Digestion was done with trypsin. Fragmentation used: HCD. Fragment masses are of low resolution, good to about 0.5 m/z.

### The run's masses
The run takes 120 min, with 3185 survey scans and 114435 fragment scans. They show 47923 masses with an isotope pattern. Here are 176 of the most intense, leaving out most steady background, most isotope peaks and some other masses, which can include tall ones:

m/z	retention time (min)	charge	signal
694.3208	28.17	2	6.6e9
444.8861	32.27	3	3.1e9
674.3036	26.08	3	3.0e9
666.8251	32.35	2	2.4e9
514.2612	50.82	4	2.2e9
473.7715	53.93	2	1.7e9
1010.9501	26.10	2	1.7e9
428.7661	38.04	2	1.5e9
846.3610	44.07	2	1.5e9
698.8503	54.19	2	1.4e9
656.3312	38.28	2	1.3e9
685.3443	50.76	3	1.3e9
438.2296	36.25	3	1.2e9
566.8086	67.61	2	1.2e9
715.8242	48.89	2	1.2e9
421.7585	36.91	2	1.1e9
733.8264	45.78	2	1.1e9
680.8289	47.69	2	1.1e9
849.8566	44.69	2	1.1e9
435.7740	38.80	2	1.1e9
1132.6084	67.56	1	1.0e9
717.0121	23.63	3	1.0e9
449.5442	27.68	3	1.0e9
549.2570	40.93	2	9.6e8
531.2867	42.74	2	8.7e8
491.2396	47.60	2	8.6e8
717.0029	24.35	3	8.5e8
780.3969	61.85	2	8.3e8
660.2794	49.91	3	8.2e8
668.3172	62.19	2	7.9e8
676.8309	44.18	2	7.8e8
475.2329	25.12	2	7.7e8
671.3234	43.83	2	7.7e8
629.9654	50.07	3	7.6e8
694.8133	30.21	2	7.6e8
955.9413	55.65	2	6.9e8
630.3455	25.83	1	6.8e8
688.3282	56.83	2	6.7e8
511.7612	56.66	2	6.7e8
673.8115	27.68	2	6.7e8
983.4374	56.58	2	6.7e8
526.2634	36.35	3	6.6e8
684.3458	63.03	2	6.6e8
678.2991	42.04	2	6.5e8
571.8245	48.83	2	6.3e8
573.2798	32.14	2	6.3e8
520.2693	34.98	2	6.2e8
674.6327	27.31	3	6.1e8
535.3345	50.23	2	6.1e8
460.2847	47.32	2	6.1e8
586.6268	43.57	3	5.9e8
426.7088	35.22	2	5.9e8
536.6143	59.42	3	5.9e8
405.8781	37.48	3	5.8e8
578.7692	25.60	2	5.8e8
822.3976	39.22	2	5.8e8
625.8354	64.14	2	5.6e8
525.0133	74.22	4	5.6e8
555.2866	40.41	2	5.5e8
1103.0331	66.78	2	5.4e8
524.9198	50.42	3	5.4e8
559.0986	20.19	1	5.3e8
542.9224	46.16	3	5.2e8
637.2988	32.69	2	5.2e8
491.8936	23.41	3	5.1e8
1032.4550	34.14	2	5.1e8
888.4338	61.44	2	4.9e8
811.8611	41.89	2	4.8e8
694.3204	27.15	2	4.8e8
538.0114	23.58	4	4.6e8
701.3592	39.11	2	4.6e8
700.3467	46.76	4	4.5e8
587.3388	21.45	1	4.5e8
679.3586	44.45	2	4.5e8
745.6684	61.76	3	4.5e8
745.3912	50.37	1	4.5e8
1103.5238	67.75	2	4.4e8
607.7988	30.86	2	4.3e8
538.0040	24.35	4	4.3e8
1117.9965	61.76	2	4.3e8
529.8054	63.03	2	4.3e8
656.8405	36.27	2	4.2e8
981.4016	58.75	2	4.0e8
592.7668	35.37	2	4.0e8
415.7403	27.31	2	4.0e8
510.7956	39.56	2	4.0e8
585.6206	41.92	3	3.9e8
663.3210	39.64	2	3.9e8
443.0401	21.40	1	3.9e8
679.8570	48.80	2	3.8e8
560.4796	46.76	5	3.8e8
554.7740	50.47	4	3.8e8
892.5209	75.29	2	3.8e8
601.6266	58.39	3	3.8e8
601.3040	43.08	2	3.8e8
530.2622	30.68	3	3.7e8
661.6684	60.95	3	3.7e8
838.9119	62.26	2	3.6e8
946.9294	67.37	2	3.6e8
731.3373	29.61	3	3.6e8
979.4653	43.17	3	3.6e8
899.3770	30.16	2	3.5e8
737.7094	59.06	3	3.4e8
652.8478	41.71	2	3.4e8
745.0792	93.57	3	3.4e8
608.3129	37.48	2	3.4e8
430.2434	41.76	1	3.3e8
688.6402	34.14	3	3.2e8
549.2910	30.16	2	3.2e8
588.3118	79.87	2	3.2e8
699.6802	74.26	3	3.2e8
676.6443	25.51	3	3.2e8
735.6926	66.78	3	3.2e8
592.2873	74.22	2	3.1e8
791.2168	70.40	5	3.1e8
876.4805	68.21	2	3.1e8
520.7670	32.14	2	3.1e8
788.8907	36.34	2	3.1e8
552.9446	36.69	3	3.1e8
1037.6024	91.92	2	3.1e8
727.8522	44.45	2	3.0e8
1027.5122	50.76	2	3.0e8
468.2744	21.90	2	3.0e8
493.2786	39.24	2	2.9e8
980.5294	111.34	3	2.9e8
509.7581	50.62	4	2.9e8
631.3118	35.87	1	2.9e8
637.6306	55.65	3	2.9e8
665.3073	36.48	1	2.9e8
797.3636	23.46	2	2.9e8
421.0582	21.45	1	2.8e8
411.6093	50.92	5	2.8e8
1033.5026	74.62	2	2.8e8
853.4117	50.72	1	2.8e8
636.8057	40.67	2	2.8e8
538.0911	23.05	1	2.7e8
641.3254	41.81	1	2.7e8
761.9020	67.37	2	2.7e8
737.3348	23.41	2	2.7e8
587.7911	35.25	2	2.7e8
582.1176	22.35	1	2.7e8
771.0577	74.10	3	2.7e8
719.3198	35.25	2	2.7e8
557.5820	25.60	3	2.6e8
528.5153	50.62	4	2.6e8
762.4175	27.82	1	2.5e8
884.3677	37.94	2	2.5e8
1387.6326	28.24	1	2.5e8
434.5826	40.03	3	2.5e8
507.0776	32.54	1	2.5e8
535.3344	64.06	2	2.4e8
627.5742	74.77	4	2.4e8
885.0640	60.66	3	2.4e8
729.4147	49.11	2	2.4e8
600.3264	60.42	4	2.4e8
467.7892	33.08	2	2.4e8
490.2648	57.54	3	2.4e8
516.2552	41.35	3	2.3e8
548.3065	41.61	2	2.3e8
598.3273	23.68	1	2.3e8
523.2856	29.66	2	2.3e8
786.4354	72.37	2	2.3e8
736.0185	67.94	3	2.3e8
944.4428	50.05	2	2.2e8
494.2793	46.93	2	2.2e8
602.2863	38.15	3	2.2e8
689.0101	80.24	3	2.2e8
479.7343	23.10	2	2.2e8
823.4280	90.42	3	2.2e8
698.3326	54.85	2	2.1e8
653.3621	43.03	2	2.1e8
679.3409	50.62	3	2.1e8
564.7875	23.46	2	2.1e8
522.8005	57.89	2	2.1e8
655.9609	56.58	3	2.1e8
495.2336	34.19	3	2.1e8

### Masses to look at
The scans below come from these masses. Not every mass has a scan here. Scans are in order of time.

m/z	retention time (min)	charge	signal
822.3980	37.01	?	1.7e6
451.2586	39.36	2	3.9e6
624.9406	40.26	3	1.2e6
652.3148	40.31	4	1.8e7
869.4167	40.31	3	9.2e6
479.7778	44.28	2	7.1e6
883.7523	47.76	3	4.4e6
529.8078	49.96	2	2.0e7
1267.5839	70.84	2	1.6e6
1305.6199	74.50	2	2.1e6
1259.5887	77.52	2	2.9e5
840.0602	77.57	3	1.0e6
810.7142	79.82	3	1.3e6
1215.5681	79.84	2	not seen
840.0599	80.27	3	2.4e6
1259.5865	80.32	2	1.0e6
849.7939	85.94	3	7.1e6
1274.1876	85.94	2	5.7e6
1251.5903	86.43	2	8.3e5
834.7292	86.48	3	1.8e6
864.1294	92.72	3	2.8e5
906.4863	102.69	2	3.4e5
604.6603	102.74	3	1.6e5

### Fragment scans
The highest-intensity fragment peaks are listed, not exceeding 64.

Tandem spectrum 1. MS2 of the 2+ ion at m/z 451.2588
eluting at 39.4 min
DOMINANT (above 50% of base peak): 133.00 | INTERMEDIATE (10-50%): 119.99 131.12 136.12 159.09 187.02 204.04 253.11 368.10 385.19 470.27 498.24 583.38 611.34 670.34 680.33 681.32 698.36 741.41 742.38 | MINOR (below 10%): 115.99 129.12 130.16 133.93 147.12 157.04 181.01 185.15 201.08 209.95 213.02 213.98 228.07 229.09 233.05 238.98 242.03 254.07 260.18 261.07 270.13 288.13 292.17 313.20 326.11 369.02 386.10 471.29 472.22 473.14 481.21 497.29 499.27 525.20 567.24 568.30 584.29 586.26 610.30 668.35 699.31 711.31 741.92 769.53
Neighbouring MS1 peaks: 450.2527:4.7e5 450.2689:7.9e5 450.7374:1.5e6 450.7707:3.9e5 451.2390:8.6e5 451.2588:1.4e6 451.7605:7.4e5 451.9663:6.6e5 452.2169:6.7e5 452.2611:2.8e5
Peak labels:
133.00: y1+ +N
204.04: y2+ +A
270.13: b2+ +IR
385.19: b3+ +D
498.24: b4+ +L
611.34: b5+ +L
698.36: b6+ +S
769.53: b7+ +A
115.99: y1-NH3+
187.02: y2-NH3+
253.11: b2-NH3+
368.10: b3-NH3+
481.21: b4-NH3+
680.33: b6-H2O+
470.27: a4+
583.38: a5+
670.34: a6+
741.41: a7+
369.02: b3-NH3+ M+1
699.31: b6+ M+1
Best candidate: IRDLLSAN (confidence 0.99)

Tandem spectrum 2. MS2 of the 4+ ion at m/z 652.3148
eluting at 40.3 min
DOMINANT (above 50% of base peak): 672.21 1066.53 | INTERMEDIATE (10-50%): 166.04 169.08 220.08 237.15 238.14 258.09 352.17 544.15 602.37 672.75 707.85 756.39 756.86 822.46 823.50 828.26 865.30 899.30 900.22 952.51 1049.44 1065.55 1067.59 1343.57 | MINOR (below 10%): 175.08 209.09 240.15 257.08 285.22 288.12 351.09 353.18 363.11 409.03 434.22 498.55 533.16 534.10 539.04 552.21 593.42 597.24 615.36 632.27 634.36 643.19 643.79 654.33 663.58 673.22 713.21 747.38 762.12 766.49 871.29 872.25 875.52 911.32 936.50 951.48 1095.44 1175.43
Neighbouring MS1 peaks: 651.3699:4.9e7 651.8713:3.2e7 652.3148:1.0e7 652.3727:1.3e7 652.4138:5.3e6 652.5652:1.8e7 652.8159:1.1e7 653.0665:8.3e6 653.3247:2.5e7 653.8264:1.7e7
Peak labels:
363.11: y3+ +SEK
434.22: y4+ +A
533.16: y5+ +V
747.38: y7+ +DV
875.52: y8+ +K
1175.43: y11+ +GDQ
1343.57: y13+ +PA
672.21: y13++
756.39: y15++ +PA
285.22: b2+ +FH
713.21: b6+
828.26: b7+ +D
899.30: b8+ +A
1095.44: b10+ +PV
258.09: y2-H2O+
257.08: a2+
900.22: b8+ M+1
Best candidate: FHPDTDDAPVPAPAGDQKDVVASEK (confidence 0.99)

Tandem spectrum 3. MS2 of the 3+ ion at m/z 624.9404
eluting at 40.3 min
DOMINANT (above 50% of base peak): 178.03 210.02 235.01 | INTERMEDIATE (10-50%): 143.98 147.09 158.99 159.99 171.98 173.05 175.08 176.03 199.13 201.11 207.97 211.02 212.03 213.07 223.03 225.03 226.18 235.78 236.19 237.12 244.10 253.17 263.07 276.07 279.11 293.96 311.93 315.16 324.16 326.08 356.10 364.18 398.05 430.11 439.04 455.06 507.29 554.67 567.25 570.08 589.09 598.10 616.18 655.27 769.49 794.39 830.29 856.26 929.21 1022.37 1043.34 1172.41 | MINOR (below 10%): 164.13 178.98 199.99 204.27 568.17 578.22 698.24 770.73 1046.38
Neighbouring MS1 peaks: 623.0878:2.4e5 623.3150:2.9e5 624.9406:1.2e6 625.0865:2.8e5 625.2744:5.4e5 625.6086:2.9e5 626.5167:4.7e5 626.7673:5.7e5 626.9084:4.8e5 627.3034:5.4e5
Peak labels:
147.09: y1+ +K
244.10: y2+ +P
315.16: y3+ +A
430.11: y4+ +D
567.25: y5+ +H
698.24: y6+ +M
1043.34: y9+ +SEE
1172.41: y10+ +E
263.07: b2+ +DF
364.18: b3+ +T
830.29: b7+
1046.38: b9+ +SE
235.01: a2+
568.17: y5+ M+1
Best candidate: DFTSHIESEEMHDAPK (confidence 0.99)

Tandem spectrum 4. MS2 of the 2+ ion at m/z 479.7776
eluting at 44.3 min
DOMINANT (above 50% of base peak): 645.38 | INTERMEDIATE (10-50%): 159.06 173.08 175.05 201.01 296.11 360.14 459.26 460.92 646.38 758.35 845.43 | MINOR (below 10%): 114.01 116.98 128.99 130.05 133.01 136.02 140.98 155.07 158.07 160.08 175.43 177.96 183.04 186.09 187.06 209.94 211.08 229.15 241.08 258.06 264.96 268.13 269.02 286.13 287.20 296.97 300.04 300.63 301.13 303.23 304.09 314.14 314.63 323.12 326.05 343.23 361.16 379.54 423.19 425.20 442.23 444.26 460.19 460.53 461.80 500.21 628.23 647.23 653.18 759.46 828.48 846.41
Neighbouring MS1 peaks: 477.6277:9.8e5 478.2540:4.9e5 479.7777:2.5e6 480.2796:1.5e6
Peak labels:
175.05: y1+ +R
303.23: y2+ +K
360.14: y3+ +G
459.26: y4+ +V
645.38: y5+ +W
323.12: y5++
758.35: y6+ +I
845.43: y7+ +S
423.19: y7++
114.01: b1+ +(+42.01)-A
201.01: b2+ +S
314.14: b3+ +I
500.21: b4+ +W
158.07: y1-NH3+
343.23: y3-NH3+
442.23: y4-NH3+
828.48: y7-NH3+
183.04: b2-H2O+
296.11: b3-H2O+
173.08: a2+
159.06: imm. W
361.16: y3+ M+1
460.19: y4+ M+1
646.38: y5+ M+1
759.46: y6+ M+1
846.41: y7+ M+1
Best candidate: (+42.01)-ASIWVGKR (confidence 0.99)

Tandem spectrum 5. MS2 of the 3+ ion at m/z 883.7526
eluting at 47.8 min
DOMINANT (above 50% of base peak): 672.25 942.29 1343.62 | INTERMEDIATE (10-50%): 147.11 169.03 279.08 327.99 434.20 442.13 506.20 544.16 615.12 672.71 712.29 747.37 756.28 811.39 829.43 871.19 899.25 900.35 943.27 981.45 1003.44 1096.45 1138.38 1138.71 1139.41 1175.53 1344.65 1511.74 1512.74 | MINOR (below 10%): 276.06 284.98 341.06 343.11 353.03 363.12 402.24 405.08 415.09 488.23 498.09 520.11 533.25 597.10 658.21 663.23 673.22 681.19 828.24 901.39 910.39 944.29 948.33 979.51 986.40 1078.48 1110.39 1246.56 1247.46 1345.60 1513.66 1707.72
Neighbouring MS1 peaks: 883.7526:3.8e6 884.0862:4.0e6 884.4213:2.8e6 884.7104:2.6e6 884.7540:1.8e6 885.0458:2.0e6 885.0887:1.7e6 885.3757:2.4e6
Relative to scan 2, this peptide measures about 43.01 Da heavier. The peaks in common include scan 2's y3+, y4+, y5+, y7+, y11+, y13+ and y13++. Moved by the same mass: scan 2's b2+ to 327.99, b6+ to 756.28, b7+ to 871.19, b8+ to 942.29, b10+ to 1138.38.
Peak labels:
147.11: y1+ +K
276.06: y2+ +E
363.12: y3+ +S
434.20: y4+ +A
533.25: y5+ +V
747.37: y7+ +DV
1003.44: y9+ +QK
1175.53: y11+ +GD
1246.56: y12+ +A
1343.62: y13+ +P
672.25: y13++
1511.74: y15+ +PA
1707.72: y17+ +PV
327.99: b2+ +(+43.01)-FH
756.28: b6+
871.19: b7+ +D
942.29: b8+ +A
520.11: b9++ +P
1138.38: b10+ +V
986.40: y9-NH3+
1110.39: a10+
943.27: b8+ M+1
1247.46: y12+ M+1
1344.65: y13+ M+1
1512.74: y15+ M+1
Best candidate: (+43.01)-FHPDTDDAPVPAPAGDQKDVVASEK (confidence 0.80) or something unlisted (confidence 0.20)

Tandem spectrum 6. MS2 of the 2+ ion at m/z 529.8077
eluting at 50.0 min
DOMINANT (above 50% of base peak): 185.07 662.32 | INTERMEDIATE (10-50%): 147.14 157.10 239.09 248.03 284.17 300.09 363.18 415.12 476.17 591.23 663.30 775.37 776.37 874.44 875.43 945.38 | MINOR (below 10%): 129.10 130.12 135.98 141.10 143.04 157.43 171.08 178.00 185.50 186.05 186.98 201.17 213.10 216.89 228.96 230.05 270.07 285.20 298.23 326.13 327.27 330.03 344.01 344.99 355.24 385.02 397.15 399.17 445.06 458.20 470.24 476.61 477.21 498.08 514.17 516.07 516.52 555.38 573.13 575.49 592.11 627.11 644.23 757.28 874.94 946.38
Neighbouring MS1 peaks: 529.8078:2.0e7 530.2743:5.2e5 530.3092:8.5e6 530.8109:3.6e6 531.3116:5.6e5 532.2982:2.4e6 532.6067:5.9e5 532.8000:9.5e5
Peak labels:
147.14: y1+ +K
248.03: y2+ +T
363.18: y3+ +D
476.17: y4+ +L
591.23: y5+ +D
662.32: y6+ +A
775.37: y7+ +I
874.44: y8+ +V
945.38: y9+ +A
185.07: b2+ +IA
284.17: b3+ +V
397.15: b4+ +I
129.10: y1-H2O+
458.20: y4-H2O+
644.23: y6-H2O+
757.28: y7-H2O+
157.10: a2+
592.11: y5+ M+1
663.30: y6+ M+1
776.37: y7+ M+1
946.38: y9+ M+1
Best candidate: IAVIADLDTK (confidence 0.99)

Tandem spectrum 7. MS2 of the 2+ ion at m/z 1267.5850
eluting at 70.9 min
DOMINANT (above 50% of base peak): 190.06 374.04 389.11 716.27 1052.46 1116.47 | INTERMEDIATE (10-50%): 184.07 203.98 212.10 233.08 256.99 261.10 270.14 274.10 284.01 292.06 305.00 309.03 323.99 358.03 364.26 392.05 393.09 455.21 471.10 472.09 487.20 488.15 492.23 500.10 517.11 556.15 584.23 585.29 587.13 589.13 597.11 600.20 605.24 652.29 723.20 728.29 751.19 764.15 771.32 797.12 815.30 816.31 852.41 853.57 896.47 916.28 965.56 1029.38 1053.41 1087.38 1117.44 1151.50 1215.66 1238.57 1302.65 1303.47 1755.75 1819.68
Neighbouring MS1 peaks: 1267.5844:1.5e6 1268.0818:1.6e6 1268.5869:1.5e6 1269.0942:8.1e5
Peak labels:
556.15: y4+
716.27: y5+ +C(+57.02)
815.30: y6+ +V
916.28: y7+ +T
1029.38: y8+ +L
1116.47: y9+ +S
1215.66: y10+ +V
1302.65: y11+ +S
652.29: y11++
190.06: b1+ +(+42.01)-M(+15.99)
305.00: b2+ +D
392.05: b3+ +S
852.41: y14-H2O++
374.04: b3-H2O+
487.20: b4-H2O+
584.23: b5-H2O+
1087.38: b9-NH3+
1117.44: y9+ M+1
Best candidate: (+42.01)-M(+15.99)DSLPNPYQQSVSLTVC(+57.02)YM(+15.99)VK (confidence 0.99)

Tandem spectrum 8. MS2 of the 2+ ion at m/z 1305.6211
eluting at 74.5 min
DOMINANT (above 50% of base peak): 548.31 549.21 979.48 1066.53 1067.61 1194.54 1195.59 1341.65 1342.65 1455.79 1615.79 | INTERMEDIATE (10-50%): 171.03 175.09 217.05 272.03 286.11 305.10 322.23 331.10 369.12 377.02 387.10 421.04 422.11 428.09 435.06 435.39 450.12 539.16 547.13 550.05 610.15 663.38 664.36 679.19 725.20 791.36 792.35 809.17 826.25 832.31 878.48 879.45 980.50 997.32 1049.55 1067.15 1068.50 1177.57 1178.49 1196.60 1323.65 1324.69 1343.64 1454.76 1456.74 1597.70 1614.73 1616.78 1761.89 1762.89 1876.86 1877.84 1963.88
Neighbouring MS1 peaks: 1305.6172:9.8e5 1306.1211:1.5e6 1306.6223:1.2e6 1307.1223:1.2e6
Peak labels:
175.09: y1+ +R
322.23: y2+ +F
435.39: y3+ +L
548.31: y4+ +L
663.38: y5+ +D
791.36: y6+ +K
878.48: y7+ +S
979.48: y8+ +T
1066.53: y9+ +S
1194.54: y10+ +Q
1341.65: y11+ +F
1454.76: y12+ +L
1614.73: y13+ +C(+57.02)
1761.89: y14+ +F
171.03: b2+ +AV
272.03: b3+ +T
387.10: b4+ +D
547.13: b5+ +C(+57.02)
305.10: y2-NH3+
1049.55: y9-NH3+
1177.57: y10-NH3+
1323.65: y11-H2O+
1324.69: y11-NH3+
1597.70: y13-NH3+
369.12: b4-H2O+
832.31: b8-NH3+
664.36: y5+ M+1
879.45: y7+ M+1
980.50: y8+ M+1
1178.49: y10-NH3+ M+1
Best candidate: AVTDC(+57.02)TSNFC(+57.02)LFQSTSKDLLFR (confidence 0.99)

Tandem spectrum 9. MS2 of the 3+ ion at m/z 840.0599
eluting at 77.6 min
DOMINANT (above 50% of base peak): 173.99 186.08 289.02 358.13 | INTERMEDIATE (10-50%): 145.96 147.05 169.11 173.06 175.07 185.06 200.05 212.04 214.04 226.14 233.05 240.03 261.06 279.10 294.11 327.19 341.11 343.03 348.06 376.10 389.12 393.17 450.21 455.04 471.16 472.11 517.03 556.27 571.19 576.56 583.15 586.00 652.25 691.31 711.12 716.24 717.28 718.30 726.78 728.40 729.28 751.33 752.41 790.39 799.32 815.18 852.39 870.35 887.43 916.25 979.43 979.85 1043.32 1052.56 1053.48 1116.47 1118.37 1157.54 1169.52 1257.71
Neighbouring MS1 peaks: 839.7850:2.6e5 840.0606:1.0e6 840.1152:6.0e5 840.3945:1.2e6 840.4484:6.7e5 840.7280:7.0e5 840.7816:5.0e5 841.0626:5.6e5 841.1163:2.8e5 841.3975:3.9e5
Relative to scan 7, this peptide measures about 16.00 Da lighter. The peaks in common include that scan's y4+, y5+, y6+, y7+ and y9+. Shifted by that mass: that scan's b1+ to 173.99, b2+ to 289.02, b3+ to 376.10.
Peak labels:
147.05: y1+ +K
393.17: y3+ +M(+15.99)V
556.27: y4+ +Y
716.24: y5+ +C(+57.02)
815.18: y6+ +V
916.25: y7+ +T
1116.47: y9+ +SL
173.99: b1+ +(+42.01)-M
289.02: b2+ +D
376.10: b3+ +S
358.13: b3-H2O+
471.16: b4-H2O+
145.96: a1+
261.06: a2+
348.06: a3+
652.25: b11++ or y11++
852.39: b15++ or y14-H2O++
717.28: y5+ M+1
Best candidate: (+42.01)-MDSLPNPYQQSVSLTVC(+57.02)YM(+15.99)VK (confidence 0.99)

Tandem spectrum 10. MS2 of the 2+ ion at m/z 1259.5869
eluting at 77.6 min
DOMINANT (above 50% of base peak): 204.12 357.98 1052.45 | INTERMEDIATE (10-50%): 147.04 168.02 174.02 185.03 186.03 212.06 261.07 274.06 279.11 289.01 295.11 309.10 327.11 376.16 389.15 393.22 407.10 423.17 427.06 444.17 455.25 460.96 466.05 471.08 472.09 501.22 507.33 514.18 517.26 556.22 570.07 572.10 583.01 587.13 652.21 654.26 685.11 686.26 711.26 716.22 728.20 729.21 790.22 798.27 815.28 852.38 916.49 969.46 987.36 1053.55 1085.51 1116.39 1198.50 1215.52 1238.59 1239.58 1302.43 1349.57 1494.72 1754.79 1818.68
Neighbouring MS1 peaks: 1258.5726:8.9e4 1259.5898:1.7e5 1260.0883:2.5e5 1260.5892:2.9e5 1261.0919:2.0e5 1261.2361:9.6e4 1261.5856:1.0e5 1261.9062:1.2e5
Same neutral mass as scan 9, at another charge and at about the same time. The peaks in common include scan 9's b3+, y1+, y3+, y4+, y5+, y6+, y7+ and y9+.
Peak labels:
147.04: y1+ +K
393.22: y3+ +M(+15.99)V
556.22: y4+ +Y
716.22: y5+ +C(+57.02)
815.28: y6+ +V
916.49: y7+ +T
1116.39: y9+ +SL
1215.52: y10+ +V
1302.43: y11+ +S
652.21: y11++
1818.68: y15+
174.02: b1+ +(+42.01)-M
289.01: b2+ +D
376.16: b3+ +S
798.27: y6-NH3+
357.98: b3-H2O+
471.08: b4-H2O+
261.07: a2+
1198.50: b10-H2O+ or y10-NH3+
Best candidate: (+42.01)-MDSLPNPYQQSVSLTVC(+57.02)YM(+15.99)VK (confidence 0.99)

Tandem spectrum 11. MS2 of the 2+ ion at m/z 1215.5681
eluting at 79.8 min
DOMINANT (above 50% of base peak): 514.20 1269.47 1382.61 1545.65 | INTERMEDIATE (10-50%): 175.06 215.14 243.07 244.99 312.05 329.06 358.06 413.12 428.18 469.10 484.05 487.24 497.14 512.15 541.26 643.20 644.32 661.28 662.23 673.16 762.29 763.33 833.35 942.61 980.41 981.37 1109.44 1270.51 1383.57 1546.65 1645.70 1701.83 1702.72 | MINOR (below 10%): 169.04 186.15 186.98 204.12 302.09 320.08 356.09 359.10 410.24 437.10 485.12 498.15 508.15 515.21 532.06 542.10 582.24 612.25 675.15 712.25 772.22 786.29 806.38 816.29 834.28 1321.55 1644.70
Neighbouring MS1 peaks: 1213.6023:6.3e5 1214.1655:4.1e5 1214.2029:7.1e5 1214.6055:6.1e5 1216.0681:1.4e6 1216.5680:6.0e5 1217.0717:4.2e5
Peak labels:
175.06: y1+ +R
514.20: y5+
661.28: y6+ +F
762.29: y7+ +T
833.35: y8+ +A
980.41: y9+ +F
1109.44: y10+ +E
1269.47: y11+ +C(+57.02)
1382.61: y12+ +I
1545.65: y13+ +Y
1644.70: y14+ +V
1701.83: y15+ +G
243.07: b2+ +LE
356.09: b3+ +L
786.29: b7+
1321.55: b11+
329.06: y3-NH3+
497.14: y5-NH3+
643.20: y6-H2O+
644.32: y6-NH3+
816.29: y8-NH3+
582.24: b5-H2O+
712.25: b6-NH3+
215.14: a2+
515.21: y5+ M+1
662.23: y6+ M+1
763.33: y7+ M+1
834.28: y8+ M+1
981.37: y9+ M+1
1270.51: y11+ M+1
1383.57: y12+ M+1
1546.65: y13+ M+1
1645.70: y14+ M+1
1702.72: y15+ M+1
Best candidate: LELEDEGVYIC(+57.02)EFATFPAGNR (confidence 0.99)

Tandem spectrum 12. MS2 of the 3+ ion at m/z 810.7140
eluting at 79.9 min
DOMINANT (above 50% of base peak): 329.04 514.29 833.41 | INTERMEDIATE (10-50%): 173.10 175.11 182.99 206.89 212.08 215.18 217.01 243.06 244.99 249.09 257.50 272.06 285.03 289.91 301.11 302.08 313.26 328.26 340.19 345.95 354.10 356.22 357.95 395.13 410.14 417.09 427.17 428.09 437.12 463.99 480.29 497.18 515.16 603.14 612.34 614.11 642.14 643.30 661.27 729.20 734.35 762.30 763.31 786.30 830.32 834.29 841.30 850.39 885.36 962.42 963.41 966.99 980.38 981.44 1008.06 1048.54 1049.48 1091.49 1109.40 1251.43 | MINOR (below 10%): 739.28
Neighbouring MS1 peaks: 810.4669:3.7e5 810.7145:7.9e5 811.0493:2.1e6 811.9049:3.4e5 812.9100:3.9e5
Same neutral mass as scan 11, in a different charge state and at about the same time. Recurring here: scan 11's b7+, y1+, y5+, y6+, y7+, y8+, y9+ and y10+.
Peak labels:
175.11: y1+ +R
417.09: y4+ +AGN
514.29: y5+ +P
257.50: y5++
661.27: y6+ +F
762.30: y7+ +T
833.41: y8+ +A
980.38: y9+ +F
1109.40: y10+ +E
243.06: b2+ +LE
356.22: b3+ +L
729.20: b6+ +EDE
786.30: b7+ +G
1048.54: b9+ +VY
272.06: y2-NH3+
497.18: y5-NH3+
643.30: y6-H2O+
962.42: y9-H2O+
963.41: y9-NH3+
1091.49: y10-H2O+
215.18: a2+
885.36: b8+ or b15++
515.16: y5+ M+1
763.31: y7+ M+1
834.29: y8+ M+1
981.44: y9+ M+1
Best candidate: LELEDEGVYIC(+57.02)EFATFPAGNR (confidence 0.99)

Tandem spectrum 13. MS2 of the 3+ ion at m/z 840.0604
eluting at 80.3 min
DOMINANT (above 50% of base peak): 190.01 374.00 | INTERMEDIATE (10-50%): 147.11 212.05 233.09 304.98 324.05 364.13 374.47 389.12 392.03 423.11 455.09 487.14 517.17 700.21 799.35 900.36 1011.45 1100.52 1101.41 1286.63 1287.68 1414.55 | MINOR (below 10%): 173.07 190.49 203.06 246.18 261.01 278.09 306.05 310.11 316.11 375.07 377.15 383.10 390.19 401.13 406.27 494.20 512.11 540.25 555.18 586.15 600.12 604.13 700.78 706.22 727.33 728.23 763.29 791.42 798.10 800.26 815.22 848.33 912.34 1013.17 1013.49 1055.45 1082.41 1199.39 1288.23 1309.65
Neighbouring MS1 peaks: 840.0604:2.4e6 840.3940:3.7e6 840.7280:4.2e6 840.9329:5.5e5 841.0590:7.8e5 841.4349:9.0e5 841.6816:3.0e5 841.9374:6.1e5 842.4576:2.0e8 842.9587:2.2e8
Compared with scan 7, the neutral mass is about 16.00 Da lighter. The peaks in common include that scan's b1+, b2+ and b3+. Shifted by that mass: that scan's y4+ to 540.25, y5+ to 700.21, y6+ to 799.35, y7+ to 900.36, y8+ to 1013.49.
Peak labels:
147.11: y1+ +K
246.18: y2+ +V
377.15: y3+ +M
540.25: y4+ +Y
700.21: y5+ +C(+57.02)
799.35: y6+ +V
900.36: y7+ +T
1013.49: y8+ +L
1100.52: y9+ +S
600.12: y10++ +V
1286.63: y11+ +S
1414.55: y12+ +Q
190.01: b1+ +(+42.01)-M(+15.99)
304.98: b2+ +D
392.03: b3+ +S
1082.41: y9-H2O+
374.00: b3-H2O+
487.14: b4-H2O+
700.78: b12-H2O++
364.13: a3+
763.29: y13-NH3++ or y13-H2O++
1101.41: y9+ M+1
1287.68: y11+ M+1
Best candidate: (+42.01)-M(+15.99)DSLPNPYQQSVSLTVC(+57.02)YMVK (confidence 0.99)

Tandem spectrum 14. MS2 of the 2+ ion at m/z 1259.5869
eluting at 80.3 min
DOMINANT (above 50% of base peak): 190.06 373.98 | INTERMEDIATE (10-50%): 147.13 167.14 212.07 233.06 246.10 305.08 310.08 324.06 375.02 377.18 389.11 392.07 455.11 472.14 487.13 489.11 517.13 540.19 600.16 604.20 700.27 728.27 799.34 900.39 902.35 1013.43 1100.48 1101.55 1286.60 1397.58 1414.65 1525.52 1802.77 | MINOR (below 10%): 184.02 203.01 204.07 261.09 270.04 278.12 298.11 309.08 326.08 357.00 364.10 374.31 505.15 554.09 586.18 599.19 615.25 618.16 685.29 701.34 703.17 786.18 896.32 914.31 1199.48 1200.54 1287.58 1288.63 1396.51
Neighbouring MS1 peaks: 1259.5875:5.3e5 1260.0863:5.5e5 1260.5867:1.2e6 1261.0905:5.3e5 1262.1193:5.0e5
Same neutral mass as scan 13, in a different charge state and at about the same time. Recurring here: that scan's y4+, y5+, y6+, y7+, y8+, y9+, y11+ and y12+.
Peak labels:
147.13: y1+ +K
246.10: y2+ +V
377.18: y3+ +M
540.19: y4+ +Y
700.27: y5+ +C(+57.02)
799.34: y6+ +V
900.39: y7+ +T
1013.43: y8+ +L
1100.48: y9+ +S
1199.48: y10+ +V
1286.60: y11+ +S
1414.65: y12+ +Q
1802.77: y15+ +PYQ
902.35: y15++
190.06: b1+ +(+42.01)-M(+15.99)
305.08: b2+ +D
392.07: b3+ +S
505.15: b4+ +L
1396.51: y12-H2O+
1397.58: y12-NH3+
373.98: b3-H2O+
487.13: b4-H2O+
364.10: a3+
701.34: y5+ M+1
1101.55: y9+ M+1
1287.58: y11+ M+1
Best candidate: (+42.01)-M(+15.99)DSLPNPYQQSVSLTVC(+57.02)YMVK (confidence 0.99)

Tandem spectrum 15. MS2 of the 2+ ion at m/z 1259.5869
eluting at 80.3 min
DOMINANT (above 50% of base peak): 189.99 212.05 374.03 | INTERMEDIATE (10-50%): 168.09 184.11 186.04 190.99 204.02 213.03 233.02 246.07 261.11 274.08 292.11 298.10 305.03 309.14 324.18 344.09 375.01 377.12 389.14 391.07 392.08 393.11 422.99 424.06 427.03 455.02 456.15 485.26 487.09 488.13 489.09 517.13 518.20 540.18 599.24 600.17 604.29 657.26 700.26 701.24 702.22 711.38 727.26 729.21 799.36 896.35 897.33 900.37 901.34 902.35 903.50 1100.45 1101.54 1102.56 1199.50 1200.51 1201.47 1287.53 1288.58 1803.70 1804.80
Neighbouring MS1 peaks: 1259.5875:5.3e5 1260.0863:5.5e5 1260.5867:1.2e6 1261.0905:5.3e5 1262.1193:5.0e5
The same precursor as scan 14 and at about the same time. Shared peaks include that scan's y2+, y3+, y4+, y5+, y6+, y7+, y9+ and y10+.
Peak labels:
246.07: y2+ +VK
377.12: y3+ +M
540.18: y4+ +Y
700.26: y5+ +C(+57.02)
799.36: y6+ +V
900.37: y7+ +T
1100.45: y9+ +SL
1199.50: y10+ +V
600.17: y10++
189.99: b1+ +(+42.01)-M(+15.99)
305.03: b2+ +D
392.08: b3+ +S
374.03: b3-H2O+
487.09: b4-H2O+
488.13: b4-NH3+
393.11: b3+ M+1
1200.51: y10+ M+1
Best candidate: (+42.01)-M(+15.99)DSLPNPYQQSVSLTVC(+57.02)YMVK (confidence 0.99)

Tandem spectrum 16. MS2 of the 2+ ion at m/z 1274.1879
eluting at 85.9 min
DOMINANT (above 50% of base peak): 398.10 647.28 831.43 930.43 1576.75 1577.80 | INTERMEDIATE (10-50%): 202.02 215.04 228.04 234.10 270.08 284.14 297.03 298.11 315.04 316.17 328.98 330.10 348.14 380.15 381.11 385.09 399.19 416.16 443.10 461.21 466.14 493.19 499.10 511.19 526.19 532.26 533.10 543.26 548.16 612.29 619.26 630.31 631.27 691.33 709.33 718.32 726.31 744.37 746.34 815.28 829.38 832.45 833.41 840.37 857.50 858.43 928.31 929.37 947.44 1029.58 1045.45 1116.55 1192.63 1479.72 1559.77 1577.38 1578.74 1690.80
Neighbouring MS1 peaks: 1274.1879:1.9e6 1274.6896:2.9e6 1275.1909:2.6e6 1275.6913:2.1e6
Peak labels:
234.10: y2+ +SK
348.14: y3+ +N
461.21: y4+ +L
532.26: y5+ +A
631.27: y6+ +V
831.43: y8+ +SI
930.43: y9+ +V
1029.58: y10+ +V
1192.63: y11+ +Y
1479.72: y14+ +GTE
1576.75: y15+ +P
1690.80: y16+ +N
202.02: b2+ +NS
315.04: b3+ +I
416.16: b4+ +T
630.31: b6+ +LT
857.50: b8+ +NL
1559.77: y15-NH3+
297.03: b3-H2O+
398.10: b4-H2O+
511.19: b5-H2O+
612.29: b6-H2O+
726.31: b7-H2O+
840.37: b8-NH3+
829.38: a8+
744.37: y7+ or b7+
533.10: y5+ M+1
832.45: y8+ M+1
858.43: b8+ M+1
Best candidate: NSITLTNLNPGTEYVVSIVALNSK (confidence 0.99)

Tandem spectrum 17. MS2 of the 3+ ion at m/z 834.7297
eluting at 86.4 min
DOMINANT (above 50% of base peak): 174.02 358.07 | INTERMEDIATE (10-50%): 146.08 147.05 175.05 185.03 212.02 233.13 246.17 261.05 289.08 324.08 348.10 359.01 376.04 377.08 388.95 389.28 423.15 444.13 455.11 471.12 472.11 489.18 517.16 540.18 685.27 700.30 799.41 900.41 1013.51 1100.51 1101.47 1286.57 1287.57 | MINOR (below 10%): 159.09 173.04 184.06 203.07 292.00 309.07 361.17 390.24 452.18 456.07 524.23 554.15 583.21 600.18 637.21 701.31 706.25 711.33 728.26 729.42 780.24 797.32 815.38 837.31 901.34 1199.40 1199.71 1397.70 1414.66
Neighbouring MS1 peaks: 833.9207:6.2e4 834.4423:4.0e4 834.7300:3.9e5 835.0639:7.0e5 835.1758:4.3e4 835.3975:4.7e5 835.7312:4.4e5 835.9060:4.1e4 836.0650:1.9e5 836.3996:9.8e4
Compared with scan 9, this peptide measures about 15.99 Da lighter. Recurring here: that scan's b1+, b2+, b3+ and y1+. Shifted by that mass: that scan's y4+ to 540.18, y6+ to 799.41, y7+ to 900.41, y9+ to 1100.51.
Peak labels:
147.05: y1+ +K
246.17: y2+ +V
540.18: y4+ +YM
799.41: y6+ +VC(+57.02)
900.41: y7+ +T
1013.51: y8+ +L
1100.51: y9+ +S
1199.71: y10+ +V
1286.57: y11+ +S
1414.66: y12+ +Q
174.02: b1+ +(+42.01)-M
289.08: b2+ +D
376.04: b3+ +S
489.18: b4+ +L
797.32: b7+ +PNP
1397.70: y12-NH3+
358.07: b3-H2O+
471.12: b4-H2O+
780.24: b7-NH3+
146.08: a1+
261.05: a2+
348.10: a3+
700.30: y5+ or b6+
359.01: b3-H2O+ M+1
377.08: b3+ M+1
901.34: y7+ M+1
1101.47: y9+ M+1
1287.57: y11+ M+1
Best candidate: (+42.01)-MDSLPNPYQQSVSLTVC(+57.02)YMVK (confidence 0.99)

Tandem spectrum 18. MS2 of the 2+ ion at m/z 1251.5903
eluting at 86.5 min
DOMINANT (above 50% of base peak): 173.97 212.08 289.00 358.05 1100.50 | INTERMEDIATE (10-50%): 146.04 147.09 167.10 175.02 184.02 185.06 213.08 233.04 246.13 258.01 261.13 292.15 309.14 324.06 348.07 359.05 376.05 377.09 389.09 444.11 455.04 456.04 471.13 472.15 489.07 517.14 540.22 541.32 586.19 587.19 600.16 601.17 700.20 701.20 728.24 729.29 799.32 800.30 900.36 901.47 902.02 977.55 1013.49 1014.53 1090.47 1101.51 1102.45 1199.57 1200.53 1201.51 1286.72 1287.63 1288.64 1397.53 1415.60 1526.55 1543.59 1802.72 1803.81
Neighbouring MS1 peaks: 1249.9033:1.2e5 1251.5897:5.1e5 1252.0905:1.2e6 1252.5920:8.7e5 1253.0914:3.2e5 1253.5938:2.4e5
Same neutral mass as scan 17, at another charge and at about the same time. Recurring here: that scan's y2+, y4+, y6+, y7+, y8+, y9+, y10+ and y11+.
Peak labels:
246.13: y2+ +VK
540.22: y4+ +YM
799.32: y6+ +VC(+57.02)
900.36: y7+ +T
1013.49: y8+ +L
1100.50: y9+ +S
1199.57: y10+ +V
600.16: y10++
1286.72: y11+ +S
902.02: y15++
173.97: b1+ +(+42.01)-M
289.00: b2+ +D
376.05: b3+ +S
489.07: b4+ +L
586.19: b5+ +P
1397.53: y12-NH3+
358.05: b3-H2O+
471.13: b4-H2O+
146.04: a1+
261.13: a2+
348.07: a3+
700.20: y5+ or b6+
1802.72: y15+ or b16+
359.05: b3-H2O+ M+1
901.47: y7+ M+1
1101.51: y9+ M+1
1200.53: y10+ M+1
Best candidate: (+42.01)-MDSLPNPYQQSVSLTVC(+57.02)YMVK (confidence 0.99)

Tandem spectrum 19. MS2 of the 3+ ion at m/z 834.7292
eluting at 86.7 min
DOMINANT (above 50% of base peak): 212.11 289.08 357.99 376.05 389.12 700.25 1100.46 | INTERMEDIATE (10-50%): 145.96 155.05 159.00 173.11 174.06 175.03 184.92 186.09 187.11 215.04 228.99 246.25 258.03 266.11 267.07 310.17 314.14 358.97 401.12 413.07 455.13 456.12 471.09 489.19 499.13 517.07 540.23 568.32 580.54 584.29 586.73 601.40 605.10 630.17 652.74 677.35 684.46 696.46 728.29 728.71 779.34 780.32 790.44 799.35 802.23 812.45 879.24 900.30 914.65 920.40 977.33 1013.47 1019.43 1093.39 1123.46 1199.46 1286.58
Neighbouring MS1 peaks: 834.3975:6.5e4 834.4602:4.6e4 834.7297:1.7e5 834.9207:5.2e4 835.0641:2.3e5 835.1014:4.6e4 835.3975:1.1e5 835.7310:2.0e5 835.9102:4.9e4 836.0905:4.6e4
Same neutral mass as scan 18, in a different charge state and at about the same time. Shared peaks include that scan's b4+, y2+, y4+, y6+, y7+, y8+, y9+ and y11+.
Peak labels:
246.25: y2+ +VK
540.23: y4+ +YM
799.35: y6+ +VC(+57.02)
900.30: y7+ +T
1013.47: y8+ +L
1100.46: y9+ +S
1286.58: y11+ +SV
174.06: b1+ +(+42.01)-M
289.08: b2+ +D
376.05: b3+ +S
489.19: b4+ +L
652.74: b11++
802.23: b14++ +VSL
471.09: b4-H2O+
779.34: b7-H2O+
780.32: b7-NH3+
145.96: a1+
700.25: y5+ or b6+
1199.46: y10+ or b10-NH3+
Best candidate: (+42.01)-MDSLPNPYQQSVSLTVC(+57.02)YMVK (confidence 0.99)

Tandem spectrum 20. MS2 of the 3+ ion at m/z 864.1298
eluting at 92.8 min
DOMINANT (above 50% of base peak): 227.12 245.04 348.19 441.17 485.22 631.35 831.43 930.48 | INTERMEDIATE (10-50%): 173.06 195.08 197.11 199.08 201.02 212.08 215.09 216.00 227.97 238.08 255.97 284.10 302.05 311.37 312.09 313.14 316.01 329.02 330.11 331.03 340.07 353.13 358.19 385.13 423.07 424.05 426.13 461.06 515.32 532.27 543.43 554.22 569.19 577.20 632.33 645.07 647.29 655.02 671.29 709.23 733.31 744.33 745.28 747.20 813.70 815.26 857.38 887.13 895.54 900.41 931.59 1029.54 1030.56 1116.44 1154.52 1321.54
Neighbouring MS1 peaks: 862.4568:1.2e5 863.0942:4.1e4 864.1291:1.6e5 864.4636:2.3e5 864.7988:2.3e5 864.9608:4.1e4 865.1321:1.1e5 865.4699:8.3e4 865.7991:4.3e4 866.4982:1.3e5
Against scan 16, the neutral mass is about 43.01 Da heavier. Shared peaks include that scan's y3+, y5+, y6+, y8+, y9+ and y10+. Shifted by that mass: scan 16's b2+ to 245.04, b3+ to 358.19, b8+ to 900.41.
Peak labels:
348.19: y3+ +NSK
532.27: y5+ +AL
631.35: y6+ +V
744.33: y7+ +I
831.43: y8+ +S
930.48: y9+ +V
1029.54: y10+ +V
245.04: b2+ +(+43.01)-NS
358.19: b3+ +I
900.41: b8+
340.07: b3-H2O+
441.17: b4-H2O+
554.22: b5-H2O+
632.33: y6+ M+1
931.59: y9+ M+1
1030.56: y10+ M+1
Best candidate: (+43.01)-NSITLTNLNPGTEYVVSIVALNSK (confidence 0.85) or something unlisted (confidence 0.15)

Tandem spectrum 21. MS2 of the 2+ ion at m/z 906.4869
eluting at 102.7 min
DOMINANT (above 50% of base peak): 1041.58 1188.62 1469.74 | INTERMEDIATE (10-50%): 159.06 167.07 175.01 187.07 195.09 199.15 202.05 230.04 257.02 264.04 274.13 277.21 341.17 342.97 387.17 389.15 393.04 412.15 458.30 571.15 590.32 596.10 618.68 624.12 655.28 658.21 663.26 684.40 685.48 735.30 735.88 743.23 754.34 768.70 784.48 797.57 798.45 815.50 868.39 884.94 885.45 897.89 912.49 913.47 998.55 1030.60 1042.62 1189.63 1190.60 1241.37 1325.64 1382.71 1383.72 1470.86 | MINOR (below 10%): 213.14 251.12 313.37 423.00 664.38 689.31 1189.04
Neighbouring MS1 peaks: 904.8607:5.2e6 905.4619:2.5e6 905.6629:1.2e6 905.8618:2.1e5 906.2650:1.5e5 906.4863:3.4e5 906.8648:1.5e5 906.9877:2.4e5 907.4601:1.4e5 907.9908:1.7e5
Peak labels:
175.01: y1+ +R
274.13: y2+ +V
387.17: y3+ +I
458.30: y4+ +A
684.40: y6+ +LL
797.57: y7+ +L
912.49: y8+ +D
1041.58: y9+ +E
1188.62: y10+ +F
1325.64: y11+ +H
663.26: y11++
1382.71: y12+ +G
1469.74: y13+ +S
735.30: y13++
230.04: b2+ +(+43.01)-GE
342.97: b3+ +L
624.12: b6+ +SGH
1241.37: b11+
412.15: b4-H2O+
202.05: a2+
743.23: a7+
798.45: y7+ M+1
913.47: y8+ M+1
1042.62: y9+ M+1
1383.72: y12+ M+1
1470.86: y13+ M+1
Best candidate: (+43.01)-GELSGHFEDLLLAIVR (confidence 0.80) or something unlisted (confidence 0.20)

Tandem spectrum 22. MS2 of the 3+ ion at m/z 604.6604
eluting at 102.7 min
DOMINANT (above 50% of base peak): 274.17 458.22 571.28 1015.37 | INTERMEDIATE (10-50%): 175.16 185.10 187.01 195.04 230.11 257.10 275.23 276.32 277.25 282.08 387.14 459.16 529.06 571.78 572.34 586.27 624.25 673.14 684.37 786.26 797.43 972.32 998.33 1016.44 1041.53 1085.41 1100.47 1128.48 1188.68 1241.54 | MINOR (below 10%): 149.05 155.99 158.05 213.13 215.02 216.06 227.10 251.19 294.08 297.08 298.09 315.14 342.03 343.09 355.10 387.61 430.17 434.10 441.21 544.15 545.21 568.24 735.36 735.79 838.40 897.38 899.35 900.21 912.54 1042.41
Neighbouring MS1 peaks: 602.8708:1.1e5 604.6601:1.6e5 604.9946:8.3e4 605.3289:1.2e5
Peak labels:
175.16: y1+ +R
274.17: y2+ +V
387.14: y3+ +I
458.22: y4+ +A
571.28: y5+ +L
684.37: y6+ +L
797.43: y7+ +L
912.54: y8+ +D
1041.53: y9+ +E
1188.68: y10+ +F
735.79: y13++ +SGH
230.11: b2+ +(+43.01)-GE
430.17: b4+ +LS
624.25: b6+ +GH
1015.37: b9+ +FED
1128.48: b10+ +L
1241.54: b11+ +L
158.05: y1-NH3+
257.10: y2-NH3+
441.21: y4-NH3+
315.14: a3+
459.16: y4+ M+1
1016.44: b9+ M+1
1042.41: y9+ M+1
Best candidate: (+43.01)-GELSGHFEDLLLAIVR (confidence 0.85) or something unlisted (confidence 0.15)

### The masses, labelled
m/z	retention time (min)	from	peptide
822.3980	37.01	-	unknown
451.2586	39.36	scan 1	IRDLLSAN
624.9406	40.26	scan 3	DFTSHIESEEMHDAPK
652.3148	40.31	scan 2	FHPDTDDAPVPAPAGDQKDVVASEK
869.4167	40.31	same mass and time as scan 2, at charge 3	FHPDTDDAPVPAPAGDQKDVVASEK
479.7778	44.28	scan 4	(+42.01)-ASIWVGKR
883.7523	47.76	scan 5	(+43.01)-FHPDTDDAPVPAPAGDQKDVVASEK (uncertain)
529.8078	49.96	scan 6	IAVIADLDTK
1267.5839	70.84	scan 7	(+42.01)-M(+15.99)DSLPNPYQQSVSLTVC(+57.02)YM(+15.99)VK
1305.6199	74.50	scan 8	AVTDC(+57.02)TSNFC(+57.02)LFQSTSKDLLFR
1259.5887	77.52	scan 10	(+42.01)-MDSLPNPYQQSVSLTVC(+57.02)YM(+15.99)VK
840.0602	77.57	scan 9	(+42.01)-MDSLPNPYQQSVSLTVC(+57.02)YM(+15.99)VK
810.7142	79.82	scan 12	LELEDEGVYIC(+57.02)EFATFPAGNR
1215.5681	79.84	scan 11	LELEDEGVYIC(+57.02)EFATFPAGNR
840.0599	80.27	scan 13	(+42.01)-M(+15.99)DSLPNPYQQSVSLTVC(+57.02)YMVK
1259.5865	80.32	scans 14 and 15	(+42.01)-M(+15.99)DSLPNPYQQSVSLTVC(+57.02)YMVK
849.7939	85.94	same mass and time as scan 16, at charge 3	NSITLTNLNPGTEYVVSIVALNSK
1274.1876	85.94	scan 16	NSITLTNLNPGTEYVVSIVALNSK
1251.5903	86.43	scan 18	(+42.01)-MDSLPNPYQQSVSLTVC(+57.02)YMVK
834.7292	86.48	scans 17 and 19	(+42.01)-MDSLPNPYQQSVSLTVC(+57.02)YMVK
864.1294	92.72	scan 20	(+43.01)-NSITLTNLNPGTEYVVSIVALNSK
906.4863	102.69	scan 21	(+43.01)-GELSGHFEDLLLAIVR (uncertain)
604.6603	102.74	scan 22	(+43.01)-GELSGHFEDLLLAIVR